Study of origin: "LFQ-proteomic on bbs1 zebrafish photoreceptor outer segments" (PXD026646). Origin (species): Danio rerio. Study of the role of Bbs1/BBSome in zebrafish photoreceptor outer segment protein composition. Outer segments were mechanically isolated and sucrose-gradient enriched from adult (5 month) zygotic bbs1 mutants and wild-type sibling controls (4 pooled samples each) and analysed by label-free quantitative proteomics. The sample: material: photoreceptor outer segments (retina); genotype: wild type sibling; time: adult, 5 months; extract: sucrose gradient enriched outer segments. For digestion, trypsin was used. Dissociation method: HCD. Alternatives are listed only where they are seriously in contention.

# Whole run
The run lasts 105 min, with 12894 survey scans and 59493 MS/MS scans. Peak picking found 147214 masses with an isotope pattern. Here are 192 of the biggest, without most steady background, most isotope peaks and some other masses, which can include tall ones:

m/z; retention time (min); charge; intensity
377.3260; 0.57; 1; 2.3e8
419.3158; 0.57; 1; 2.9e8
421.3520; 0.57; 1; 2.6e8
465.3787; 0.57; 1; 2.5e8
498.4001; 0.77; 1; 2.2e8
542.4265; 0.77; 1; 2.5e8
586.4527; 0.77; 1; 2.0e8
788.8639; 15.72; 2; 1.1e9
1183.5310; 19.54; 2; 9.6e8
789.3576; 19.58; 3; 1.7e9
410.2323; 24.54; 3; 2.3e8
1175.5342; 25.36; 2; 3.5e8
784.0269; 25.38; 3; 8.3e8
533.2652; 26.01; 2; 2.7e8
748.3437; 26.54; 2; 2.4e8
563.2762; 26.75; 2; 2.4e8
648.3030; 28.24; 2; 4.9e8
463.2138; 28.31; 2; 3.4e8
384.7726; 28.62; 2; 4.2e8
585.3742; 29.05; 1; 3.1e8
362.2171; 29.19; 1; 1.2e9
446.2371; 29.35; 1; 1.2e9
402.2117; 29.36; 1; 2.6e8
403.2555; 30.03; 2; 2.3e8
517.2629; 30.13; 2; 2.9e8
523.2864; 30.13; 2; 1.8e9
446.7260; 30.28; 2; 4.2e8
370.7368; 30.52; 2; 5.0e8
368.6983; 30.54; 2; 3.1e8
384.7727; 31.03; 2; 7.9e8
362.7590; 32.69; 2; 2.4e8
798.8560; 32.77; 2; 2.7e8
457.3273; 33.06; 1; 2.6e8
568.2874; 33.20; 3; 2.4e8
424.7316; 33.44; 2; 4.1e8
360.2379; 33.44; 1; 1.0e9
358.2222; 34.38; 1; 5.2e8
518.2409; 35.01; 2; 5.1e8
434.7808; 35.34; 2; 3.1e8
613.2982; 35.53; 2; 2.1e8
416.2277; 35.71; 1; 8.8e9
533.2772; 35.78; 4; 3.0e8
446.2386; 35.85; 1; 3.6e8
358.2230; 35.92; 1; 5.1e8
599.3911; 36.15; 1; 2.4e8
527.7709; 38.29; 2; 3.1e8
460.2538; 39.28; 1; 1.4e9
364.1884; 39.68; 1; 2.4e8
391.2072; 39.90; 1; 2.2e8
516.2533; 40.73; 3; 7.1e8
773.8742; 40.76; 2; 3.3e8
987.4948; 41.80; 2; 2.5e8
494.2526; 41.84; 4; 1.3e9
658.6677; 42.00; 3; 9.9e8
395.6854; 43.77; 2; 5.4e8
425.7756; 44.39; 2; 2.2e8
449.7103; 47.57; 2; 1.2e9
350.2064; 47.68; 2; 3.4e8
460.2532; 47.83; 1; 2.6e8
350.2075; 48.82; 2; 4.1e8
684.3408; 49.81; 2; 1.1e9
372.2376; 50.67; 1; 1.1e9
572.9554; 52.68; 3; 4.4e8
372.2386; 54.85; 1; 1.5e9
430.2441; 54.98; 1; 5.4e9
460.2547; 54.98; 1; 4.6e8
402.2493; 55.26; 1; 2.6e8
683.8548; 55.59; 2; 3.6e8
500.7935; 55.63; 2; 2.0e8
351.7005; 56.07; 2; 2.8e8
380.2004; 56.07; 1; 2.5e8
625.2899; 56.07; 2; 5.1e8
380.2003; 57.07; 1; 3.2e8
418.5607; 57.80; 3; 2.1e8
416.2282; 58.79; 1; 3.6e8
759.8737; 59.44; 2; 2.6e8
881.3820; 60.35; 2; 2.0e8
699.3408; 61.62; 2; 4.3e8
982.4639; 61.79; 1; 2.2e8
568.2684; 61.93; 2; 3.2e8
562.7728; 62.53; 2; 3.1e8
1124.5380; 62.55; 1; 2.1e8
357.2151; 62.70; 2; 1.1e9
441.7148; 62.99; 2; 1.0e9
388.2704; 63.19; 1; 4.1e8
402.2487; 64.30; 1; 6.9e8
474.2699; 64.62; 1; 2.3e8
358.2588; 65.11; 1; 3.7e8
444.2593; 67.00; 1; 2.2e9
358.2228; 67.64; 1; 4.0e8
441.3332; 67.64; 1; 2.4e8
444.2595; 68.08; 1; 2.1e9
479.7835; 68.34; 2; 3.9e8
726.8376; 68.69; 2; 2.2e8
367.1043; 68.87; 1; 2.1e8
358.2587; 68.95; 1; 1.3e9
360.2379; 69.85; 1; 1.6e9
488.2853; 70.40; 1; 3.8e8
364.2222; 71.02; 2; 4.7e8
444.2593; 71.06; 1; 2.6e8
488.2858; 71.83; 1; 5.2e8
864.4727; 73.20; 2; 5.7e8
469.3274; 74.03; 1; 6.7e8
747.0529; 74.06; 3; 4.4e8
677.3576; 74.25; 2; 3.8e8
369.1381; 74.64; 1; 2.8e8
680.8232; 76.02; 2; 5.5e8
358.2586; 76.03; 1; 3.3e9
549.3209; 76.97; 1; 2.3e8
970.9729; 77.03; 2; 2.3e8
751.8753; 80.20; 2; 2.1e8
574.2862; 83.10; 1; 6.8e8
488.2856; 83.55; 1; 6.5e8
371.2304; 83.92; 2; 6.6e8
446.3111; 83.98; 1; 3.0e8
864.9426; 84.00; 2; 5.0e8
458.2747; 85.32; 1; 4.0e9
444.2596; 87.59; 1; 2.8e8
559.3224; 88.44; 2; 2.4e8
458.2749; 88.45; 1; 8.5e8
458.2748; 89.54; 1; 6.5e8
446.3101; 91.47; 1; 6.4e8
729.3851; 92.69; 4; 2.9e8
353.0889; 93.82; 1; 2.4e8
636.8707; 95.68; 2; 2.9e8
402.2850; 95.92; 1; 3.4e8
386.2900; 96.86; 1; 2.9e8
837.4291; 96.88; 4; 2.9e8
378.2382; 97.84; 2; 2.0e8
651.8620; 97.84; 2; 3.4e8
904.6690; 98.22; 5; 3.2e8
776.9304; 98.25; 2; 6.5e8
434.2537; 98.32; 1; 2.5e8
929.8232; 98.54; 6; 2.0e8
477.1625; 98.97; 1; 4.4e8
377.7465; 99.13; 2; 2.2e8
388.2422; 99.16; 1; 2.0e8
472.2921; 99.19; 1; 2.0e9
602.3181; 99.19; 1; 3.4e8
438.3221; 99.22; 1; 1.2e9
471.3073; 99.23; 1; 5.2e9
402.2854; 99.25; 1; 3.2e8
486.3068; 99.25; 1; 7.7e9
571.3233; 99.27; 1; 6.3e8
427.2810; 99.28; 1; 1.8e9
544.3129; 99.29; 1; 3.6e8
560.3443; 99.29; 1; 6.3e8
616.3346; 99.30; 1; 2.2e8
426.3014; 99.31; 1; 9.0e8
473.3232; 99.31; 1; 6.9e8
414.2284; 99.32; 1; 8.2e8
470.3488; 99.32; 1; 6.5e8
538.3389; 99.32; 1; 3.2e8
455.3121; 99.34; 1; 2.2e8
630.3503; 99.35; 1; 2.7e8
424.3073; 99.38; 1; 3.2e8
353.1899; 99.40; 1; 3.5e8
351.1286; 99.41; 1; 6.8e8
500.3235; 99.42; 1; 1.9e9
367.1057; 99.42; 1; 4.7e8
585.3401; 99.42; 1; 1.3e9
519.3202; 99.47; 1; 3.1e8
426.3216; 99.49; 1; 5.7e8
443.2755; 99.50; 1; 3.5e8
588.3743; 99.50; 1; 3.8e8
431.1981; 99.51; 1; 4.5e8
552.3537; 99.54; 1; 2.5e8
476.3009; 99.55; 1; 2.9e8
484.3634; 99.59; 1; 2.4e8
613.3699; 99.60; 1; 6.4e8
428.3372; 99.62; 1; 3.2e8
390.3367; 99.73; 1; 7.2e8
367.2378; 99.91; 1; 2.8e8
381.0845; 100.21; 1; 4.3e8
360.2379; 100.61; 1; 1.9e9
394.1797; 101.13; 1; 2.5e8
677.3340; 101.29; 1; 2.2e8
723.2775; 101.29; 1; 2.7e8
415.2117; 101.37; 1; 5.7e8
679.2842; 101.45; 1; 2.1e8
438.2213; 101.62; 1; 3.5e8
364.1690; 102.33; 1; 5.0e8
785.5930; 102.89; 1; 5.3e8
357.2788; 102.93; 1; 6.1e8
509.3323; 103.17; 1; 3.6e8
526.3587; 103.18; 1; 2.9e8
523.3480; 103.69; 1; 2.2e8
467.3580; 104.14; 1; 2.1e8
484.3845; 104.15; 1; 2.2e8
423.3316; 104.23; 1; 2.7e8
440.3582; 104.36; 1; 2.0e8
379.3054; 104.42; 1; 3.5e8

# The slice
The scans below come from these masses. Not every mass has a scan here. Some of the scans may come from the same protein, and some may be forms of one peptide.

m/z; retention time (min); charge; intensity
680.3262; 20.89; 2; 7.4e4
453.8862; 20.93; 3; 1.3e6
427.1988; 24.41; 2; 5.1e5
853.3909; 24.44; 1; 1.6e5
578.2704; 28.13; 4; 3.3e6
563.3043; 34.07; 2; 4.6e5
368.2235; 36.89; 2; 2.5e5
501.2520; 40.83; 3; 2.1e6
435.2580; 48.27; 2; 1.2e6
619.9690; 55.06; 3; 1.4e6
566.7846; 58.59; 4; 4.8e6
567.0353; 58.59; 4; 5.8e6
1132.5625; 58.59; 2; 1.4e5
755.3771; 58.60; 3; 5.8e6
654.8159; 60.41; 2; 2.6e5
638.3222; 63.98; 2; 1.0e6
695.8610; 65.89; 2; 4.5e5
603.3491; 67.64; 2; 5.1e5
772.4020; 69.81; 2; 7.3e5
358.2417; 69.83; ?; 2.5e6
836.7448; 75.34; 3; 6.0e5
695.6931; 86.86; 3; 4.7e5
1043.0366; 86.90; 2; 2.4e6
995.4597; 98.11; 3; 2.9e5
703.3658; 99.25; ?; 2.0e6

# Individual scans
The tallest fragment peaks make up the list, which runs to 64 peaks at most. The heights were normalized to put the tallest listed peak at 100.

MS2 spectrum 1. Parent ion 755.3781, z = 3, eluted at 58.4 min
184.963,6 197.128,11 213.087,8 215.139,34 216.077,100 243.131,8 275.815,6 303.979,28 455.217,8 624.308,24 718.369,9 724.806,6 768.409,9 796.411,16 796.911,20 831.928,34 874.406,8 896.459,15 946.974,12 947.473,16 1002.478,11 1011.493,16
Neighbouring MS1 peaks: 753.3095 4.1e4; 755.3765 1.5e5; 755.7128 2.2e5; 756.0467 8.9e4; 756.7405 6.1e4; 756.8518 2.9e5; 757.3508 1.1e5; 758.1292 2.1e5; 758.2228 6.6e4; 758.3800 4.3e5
Marked peaks: 831.93 = y15^2+, 215.14 = a2, 624.31 = y5, 796.91 = y14^2+ 13C, 1011.49 = y18^2+, 796.41 = y14^2+, 947.47 = y17^2+ 13C, 896.46 = y16^2+, 946.97 = y17^2+, 718.37 = y12^2+, 243.13 = b2, 455.22 = b4-H2O, 213.09 = DP internal
Candidate sequences:
* EIETEAGVNLAELRDPQHDK: high
Protein: Cytochrome b-c1 complex subunit Rieske, mitochondrial (uqcrfs1, A7MCR1)

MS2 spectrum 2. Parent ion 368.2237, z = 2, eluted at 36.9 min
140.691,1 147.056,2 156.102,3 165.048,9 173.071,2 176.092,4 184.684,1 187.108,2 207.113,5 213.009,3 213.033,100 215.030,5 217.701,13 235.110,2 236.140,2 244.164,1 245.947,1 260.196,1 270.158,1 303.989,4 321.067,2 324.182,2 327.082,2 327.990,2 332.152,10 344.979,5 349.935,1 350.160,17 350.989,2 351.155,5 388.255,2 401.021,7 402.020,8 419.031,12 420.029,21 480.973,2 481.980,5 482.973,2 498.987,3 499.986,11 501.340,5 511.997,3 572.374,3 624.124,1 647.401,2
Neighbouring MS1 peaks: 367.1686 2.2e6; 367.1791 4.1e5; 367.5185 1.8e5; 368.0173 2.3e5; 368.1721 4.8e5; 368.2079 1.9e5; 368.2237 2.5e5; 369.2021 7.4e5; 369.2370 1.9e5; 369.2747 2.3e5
Marked peaks: 207.11 = a2, 501.34 = y5, 572.37 = y6, 388.26 = y4, 235.11 = b2, 260.20 = y2
Candidate sequences:
* YAIGAIK: high
Protein: Hepatocyte growth factor-regulated tyrosine kinase substrate (hgs, A0A8M2BBJ6)

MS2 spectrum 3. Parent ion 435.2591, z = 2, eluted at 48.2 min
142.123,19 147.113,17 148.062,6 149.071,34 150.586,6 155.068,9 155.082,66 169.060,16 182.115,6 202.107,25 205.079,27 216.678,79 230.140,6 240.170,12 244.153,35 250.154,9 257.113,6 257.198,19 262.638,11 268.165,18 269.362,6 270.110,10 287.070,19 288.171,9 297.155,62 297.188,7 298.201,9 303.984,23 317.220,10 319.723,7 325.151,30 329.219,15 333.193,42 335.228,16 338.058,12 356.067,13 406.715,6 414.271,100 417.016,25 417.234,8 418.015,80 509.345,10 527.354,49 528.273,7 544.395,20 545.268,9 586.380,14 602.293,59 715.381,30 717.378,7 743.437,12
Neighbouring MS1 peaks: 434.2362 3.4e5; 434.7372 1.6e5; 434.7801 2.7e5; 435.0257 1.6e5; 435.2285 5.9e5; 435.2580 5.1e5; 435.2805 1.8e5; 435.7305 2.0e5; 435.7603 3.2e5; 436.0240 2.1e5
Marked peaks: -
Candidate sequences: no reliable match

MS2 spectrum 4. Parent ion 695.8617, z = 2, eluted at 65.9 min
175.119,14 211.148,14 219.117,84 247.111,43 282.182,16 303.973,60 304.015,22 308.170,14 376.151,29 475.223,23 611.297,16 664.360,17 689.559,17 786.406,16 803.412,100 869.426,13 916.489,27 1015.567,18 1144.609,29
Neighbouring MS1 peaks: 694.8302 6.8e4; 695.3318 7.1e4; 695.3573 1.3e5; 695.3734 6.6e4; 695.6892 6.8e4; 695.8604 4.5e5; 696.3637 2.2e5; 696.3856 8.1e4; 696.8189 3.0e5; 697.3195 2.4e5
Marked peaks: 803.41 = y7, 219.12 = a2, 247.11 = b2, 1144.61 = y10, 376.15 = b3, 916.49 = y8, 475.22 = b4, 1015.57 = y9, 786.41 = b7
Candidate sequences:
* M(+15.99)VEVIPTLTDEK: high
Protein: Target of Myb protein 1 isoform 1 (tom1, A0A0R4IY33)

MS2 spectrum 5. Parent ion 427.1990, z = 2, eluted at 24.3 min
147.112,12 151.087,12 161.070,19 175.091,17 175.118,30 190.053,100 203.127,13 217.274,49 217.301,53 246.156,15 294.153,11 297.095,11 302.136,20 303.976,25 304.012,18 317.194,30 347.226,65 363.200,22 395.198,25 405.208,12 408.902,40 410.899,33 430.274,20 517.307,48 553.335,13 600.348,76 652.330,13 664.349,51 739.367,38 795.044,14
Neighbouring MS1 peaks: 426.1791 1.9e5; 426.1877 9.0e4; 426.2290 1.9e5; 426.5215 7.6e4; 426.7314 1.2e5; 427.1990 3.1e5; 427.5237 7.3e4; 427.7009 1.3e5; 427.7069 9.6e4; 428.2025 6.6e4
Marked peaks: 190.05 = b1, 600.35 = y6-CH4SO, 664.35 = y6, 517.31 = y5, 175.12 = y1, 317.19 = y3, 395.20 = prec-CH4SO^2+, 430.27 = y4, 246.16 = y2
Candidate sequences:
* (+42.01)-M(+15.99)M(+15.99)SIAAR: very high
Protein: Cytochrome b-c1 complex subunit Rieske, mitochondrial (uqcrfs1, A7MCR1)

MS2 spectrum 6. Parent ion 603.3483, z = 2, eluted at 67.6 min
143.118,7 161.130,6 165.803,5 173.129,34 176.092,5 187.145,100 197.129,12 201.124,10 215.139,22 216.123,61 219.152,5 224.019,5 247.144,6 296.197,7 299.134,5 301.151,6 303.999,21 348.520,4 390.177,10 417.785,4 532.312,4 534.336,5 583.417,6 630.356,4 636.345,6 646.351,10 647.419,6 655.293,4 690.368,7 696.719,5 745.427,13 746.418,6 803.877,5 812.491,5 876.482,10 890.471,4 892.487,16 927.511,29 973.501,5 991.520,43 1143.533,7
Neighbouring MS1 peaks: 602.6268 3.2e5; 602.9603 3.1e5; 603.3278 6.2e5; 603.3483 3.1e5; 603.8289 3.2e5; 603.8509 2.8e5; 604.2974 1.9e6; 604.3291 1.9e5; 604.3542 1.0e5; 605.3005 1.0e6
Marked peaks: 187.15 = a2, 215.14 = b2, 892.49 = y8, 745.43 = y7, 197.13 = b2-H2O, 646.35 = y6, 296.20 = b3-H2O, 301.15 = y3-NH3, 532.31 = y5
Candidate sequences:
* LTVFVNTLNGK: very high
Protein: 26S proteasome non-ATPase regulatory subunit 4 (psmd4b, Q561Y1)

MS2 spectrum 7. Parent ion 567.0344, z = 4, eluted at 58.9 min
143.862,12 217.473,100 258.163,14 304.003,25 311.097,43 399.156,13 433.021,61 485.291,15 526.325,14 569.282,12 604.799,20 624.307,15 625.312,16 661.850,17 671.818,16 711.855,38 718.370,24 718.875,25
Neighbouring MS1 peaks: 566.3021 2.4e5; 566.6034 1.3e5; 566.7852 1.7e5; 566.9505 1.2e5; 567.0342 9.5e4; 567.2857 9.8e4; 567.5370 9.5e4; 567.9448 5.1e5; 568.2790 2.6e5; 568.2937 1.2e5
Marked peaks: 718.88 = y12^2+ 13C, 718.37 = y12^2+, 604.80 = y10^2+, 625.31 = y5 13C, 624.31 = y5, 569.28 = y9^2+
Candidate sequences:
* EIETEAGVNLAELRDPQHDK via the M+1 peak: low
Protein: Cytochrome b-c1 complex subunit Rieske, mitochondrial (uqcrfs1, A7MCR1), if the peptide is right

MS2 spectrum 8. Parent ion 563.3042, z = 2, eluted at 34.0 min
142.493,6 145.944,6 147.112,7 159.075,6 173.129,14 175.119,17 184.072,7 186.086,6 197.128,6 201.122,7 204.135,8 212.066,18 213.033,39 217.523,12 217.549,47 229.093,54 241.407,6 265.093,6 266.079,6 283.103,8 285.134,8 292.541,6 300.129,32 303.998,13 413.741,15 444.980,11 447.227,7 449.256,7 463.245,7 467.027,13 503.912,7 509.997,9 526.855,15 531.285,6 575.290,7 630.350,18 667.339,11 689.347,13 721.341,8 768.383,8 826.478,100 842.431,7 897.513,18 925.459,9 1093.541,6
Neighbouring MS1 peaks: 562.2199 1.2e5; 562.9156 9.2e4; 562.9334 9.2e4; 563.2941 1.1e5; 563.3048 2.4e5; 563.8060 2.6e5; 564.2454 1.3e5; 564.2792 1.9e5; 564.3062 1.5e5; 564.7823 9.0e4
Marked peaks: 826.48 = y7, 229.09 = b2, 300.13 = b3, 897.51 = y8, 630.35 = y5, 212.07 = b2-NH3, 175.12 = y1, 413.74 = y7^2+, 283.10 = b3-NH3, 449.26 = y8^2+, 531.29 = y4, 197.13 = PV internal, 186.09 = NA internal
Candidate sequences:
* NNAPVVLQDR: very high
Protein: Target of Myb protein 1 isoform 1 (tom1, A0A0R4IY33)

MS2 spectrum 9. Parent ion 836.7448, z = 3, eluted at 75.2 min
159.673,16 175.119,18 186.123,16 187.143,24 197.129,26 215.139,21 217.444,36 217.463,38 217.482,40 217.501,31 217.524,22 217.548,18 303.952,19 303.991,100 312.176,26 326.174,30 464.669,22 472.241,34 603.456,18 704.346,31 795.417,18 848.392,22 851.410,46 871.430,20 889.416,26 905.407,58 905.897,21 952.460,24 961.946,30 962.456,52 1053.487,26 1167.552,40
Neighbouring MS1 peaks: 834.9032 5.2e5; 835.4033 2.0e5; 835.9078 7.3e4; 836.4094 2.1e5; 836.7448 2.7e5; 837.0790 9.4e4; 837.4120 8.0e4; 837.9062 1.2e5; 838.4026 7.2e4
Marked peaks: 905.41 = y15^2+, 851.41 = y6, 1167.55 = y9, 472.24 = b4, 704.35 = y5, 961.95 = y16^2+, 326.17 = b3-H2O, 197.13 = b2-H2O, 312.18 = y2, 187.14 = a2, 952.46 = y7, 848.39 = y14^2+, 215.14 = b2, 175.12 = y1, 795.42 = b7-NH3
Candidate sequences:
* LTEQLLNANDDINTTFTQYHR via the M+1 peak: very high
Protein: Target of Myb protein 1 isoform 1 (tom1, A0A0R4IY33)

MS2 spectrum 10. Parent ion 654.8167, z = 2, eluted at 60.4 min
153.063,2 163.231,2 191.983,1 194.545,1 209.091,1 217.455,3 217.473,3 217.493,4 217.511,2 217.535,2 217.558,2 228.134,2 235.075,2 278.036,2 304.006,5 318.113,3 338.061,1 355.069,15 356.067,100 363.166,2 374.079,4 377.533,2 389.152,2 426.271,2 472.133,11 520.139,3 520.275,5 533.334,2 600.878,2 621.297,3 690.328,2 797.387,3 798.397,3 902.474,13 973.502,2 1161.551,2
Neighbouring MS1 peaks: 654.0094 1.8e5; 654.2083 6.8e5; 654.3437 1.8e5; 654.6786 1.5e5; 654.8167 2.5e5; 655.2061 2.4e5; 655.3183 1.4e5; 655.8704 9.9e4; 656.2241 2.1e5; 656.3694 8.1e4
Marked peaks: 902.47 = y8, 318.11 = b3-H2O, 621.30 = y5, 235.08 = b2, 389.15 = b4-H2O, 973.50 = y9
Candidate sequences:
* M(+15.99)STAPALPDFSR: high
Protein: 26S proteasome non-ATPase regulatory subunit 4 (psmd4b, Q561Y1)

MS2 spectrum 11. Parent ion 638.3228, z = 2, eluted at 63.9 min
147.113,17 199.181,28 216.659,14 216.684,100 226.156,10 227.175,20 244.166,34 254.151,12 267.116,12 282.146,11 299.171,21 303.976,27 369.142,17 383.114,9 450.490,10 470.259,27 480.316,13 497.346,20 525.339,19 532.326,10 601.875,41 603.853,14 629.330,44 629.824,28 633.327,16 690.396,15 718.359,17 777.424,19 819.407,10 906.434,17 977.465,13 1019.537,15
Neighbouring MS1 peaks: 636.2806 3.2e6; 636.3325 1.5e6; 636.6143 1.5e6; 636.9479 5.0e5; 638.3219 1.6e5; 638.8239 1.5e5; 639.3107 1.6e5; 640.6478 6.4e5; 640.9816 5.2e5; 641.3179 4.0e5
Marked peaks: 244.17 = y2, 470.26 = y4, 299.17 = b3, 906.43 = y7, 147.11 = y1, 633.33 = y5, 977.47 = y8, 282.15 = b3-NH3, 226.16 = y2-H2O, 819.41 = y6
Candidate sequences:
* QGIASWYPEPK: very high
Protein: Malic enzyme (me3, A4QPA0)

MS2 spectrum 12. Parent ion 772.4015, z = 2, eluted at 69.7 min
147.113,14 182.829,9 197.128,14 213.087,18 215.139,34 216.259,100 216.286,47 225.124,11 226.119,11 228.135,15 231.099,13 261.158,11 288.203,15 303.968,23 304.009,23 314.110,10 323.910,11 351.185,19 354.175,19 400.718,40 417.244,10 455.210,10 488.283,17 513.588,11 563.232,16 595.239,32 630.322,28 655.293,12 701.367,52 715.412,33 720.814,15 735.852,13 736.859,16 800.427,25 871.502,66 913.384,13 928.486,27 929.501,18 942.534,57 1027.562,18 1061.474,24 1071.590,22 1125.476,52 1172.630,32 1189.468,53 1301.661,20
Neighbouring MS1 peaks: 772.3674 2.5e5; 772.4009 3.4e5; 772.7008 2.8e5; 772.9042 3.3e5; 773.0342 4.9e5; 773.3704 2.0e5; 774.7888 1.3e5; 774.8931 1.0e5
Marked peaks: 871.50 = y8, 942.53 = y9, 215.14 = a2, 715.41 = y6, 1172.63 = y11, 1071.59 = y10, 1301.66 = y12, 488.28 = y4, 228.14 = AGV internal, 288.20 = y2, 655.29 = b6-H2O, 225.12 = b2-H2O, 455.21 = b4-H2O, 417.24 = y3
Candidate sequences:
* EIETEAGVNLAELR: very high
Protein: Cytochrome b-c1 complex subunit Rieske, mitochondrial (uqcrfs1, A7MCR1)

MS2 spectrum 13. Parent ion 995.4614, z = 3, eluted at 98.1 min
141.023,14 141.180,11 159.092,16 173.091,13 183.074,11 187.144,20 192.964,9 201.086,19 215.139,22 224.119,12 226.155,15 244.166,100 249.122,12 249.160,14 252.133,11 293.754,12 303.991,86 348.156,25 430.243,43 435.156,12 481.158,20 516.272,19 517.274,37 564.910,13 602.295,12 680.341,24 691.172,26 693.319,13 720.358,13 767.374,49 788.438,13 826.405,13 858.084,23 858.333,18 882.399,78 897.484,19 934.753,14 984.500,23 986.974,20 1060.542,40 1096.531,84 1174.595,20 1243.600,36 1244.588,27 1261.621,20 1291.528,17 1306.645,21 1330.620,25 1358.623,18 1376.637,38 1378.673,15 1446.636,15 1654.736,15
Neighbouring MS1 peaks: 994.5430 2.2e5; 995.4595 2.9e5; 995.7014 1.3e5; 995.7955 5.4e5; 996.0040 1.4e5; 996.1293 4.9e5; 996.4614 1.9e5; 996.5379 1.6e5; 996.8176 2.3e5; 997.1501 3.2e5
Marked peaks: 244.17 = y2, 1096.53 = y9, 882.40 = y7, 767.37 = y6, 430.24 = y3, 1060.54 = b9, 1376.64 = b12, 517.27 = y4, 1243.60 = y10, 1244.59 = b11-NH3, 348.16 = b3, 1330.62 = y11, 680.34 = y5, 215.14 = TL internal, 481.16 = SDYD internal, 1261.62 = b11, 1174.60 = b10, 187.14 = TL-CO internal, 201.09 = b2, 897.48 = b8, 1358.62 = b12-H2O, 159.09 = immonium W, 1654.74 = b14, 226.16 = y2-H2O, 173.09 = a2, 249.12 = FT internal, 183.07 = b2-H2O
Candidate sequences:
* EAFILSHVYNSDYDSFTLDSYSWPK: very high
Protein: Malic enzyme (me3, A4QPA0)

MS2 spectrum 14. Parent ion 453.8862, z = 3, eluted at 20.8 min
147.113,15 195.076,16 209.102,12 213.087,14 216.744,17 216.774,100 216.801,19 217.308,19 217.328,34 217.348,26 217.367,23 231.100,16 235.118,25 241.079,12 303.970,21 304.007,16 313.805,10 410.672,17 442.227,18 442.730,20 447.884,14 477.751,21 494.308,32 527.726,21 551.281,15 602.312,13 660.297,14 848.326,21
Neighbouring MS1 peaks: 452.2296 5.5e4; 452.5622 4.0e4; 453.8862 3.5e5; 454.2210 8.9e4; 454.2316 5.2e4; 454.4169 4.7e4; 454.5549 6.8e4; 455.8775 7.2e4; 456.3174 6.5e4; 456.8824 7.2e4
Marked peaks: 494.31 = y4, 848.33 = b7-H2O, 477.75 = y8^2+, 442.23 = y7^2+, 231.10 = a2, 147.11 = y1, 551.28 = y9^2+, 447.88 = prec-H2O^3+, 241.08 = b2-H2O
Candidate sequences:
* EEFAHDHPHIK: very high
Protein: Malic enzyme (me3, A4QPA0)

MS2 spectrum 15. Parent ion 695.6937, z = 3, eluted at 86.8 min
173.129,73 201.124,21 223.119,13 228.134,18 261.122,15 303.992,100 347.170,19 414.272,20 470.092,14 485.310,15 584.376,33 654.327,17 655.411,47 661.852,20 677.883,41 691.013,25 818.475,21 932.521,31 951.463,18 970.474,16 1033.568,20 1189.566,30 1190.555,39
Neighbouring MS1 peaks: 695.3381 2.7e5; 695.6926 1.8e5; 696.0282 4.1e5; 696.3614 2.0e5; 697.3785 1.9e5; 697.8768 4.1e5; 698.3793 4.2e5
Marked peaks: 655.41 = y7, 584.38 = y6, 932.52 = y9, 818.48 = y8, 414.27 = y4, 1033.57 = y10, 228.13 = VAG internal, 485.31 = y5
Candidate sequences:
* SGTFSPYLQATNYAVAGPLK: high
Protein: Cytochrome b-c1 complex subunit Rieske, mitochondrial (uqcrfs1, A7MCR1)

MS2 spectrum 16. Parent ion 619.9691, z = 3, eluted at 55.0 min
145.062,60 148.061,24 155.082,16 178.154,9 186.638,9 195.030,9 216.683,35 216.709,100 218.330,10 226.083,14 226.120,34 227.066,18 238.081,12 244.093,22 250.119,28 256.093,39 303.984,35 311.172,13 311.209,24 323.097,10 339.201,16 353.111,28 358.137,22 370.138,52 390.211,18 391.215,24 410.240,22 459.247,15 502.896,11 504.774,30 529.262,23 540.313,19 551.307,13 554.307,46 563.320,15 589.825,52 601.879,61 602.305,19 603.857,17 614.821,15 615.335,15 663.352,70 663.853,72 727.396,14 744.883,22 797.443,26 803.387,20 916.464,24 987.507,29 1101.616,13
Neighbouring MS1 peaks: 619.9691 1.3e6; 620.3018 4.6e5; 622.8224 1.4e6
Marked peaks: -
Candidate sequences: no confident match

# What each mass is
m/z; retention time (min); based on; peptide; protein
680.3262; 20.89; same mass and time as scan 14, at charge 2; EEFAHDHPHIK; me3
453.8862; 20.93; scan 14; EEFAHDHPHIK; me3
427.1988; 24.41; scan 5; (+42.01)-M(+15.99)M(+15.99)SIAAR; uqcrfs1
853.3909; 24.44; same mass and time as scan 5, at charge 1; (+42.01)-M(+15.99)M(+15.99)SIAAR; uqcrfs1
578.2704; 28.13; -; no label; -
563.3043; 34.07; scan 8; NNAPVVLQDR; tom1
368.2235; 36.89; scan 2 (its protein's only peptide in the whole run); YAIGAIK; hgs (rests on one peptide)
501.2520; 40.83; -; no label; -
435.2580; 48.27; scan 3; no label; -
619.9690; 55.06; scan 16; no label; -
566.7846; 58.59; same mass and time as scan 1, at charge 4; EIETEAGVNLAELRDPQHDK; uqcrfs1
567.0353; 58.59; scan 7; EIETEAGVNLAELRDPQHDK via the M+1 peak (uncertain); uqcrfs1, if the peptide is right
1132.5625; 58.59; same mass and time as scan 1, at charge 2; EIETEAGVNLAELRDPQHDK; uqcrfs1
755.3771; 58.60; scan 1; EIETEAGVNLAELRDPQHDK; uqcrfs1
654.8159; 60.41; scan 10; M(+15.99)STAPALPDFSR; psmd4b
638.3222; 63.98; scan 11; QGIASWYPEPK; me3
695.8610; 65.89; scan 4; M(+15.99)VEVIPTLTDEK; tom1
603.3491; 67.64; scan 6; LTVFVNTLNGK; psmd4b
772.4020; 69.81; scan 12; EIETEAGVNLAELR; uqcrfs1
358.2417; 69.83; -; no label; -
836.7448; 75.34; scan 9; LTEQLLNANDDINTTFTQYHR via the M+1 peak; tom1
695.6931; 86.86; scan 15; SGTFSPYLQATNYAVAGPLK; uqcrfs1
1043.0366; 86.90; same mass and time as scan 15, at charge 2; SGTFSPYLQATNYAVAGPLK; uqcrfs1
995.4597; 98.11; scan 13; EAFILSHVYNSDYDSFTLDSYSWPK; me3
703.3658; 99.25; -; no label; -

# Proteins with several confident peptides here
- Scans 1, 5, 12 and 15: 4 peptides of Cytochrome b-c1 complex subunit Rieske, mitochondrial (uqcrfs1, A7MCR1). These scans cover residues 1-27 and 182-201 of its 273 residues. Scan 7 may belong here too.
- Scans 4, 8 and 9: 3 peptides of Target of Myb protein 1 isoform 1 (tom1, A0A0R4IY33). These scans cover residues 107-116 and 254-286 of its 454 residues.
- Scans 6 and 10: 2 peptides of 26S proteasome non-ATPase regulatory subunit 4 (psmd4b, Q561Y1). These scans cover residues 153-163 and 263-274 of its 372 residues.
- Scans 11, 13 and 14: 3 peptides of Malic enzyme (me3, A4QPA0). These scans cover residues 386-396, 558-568 and 571-595 of its 603 residues.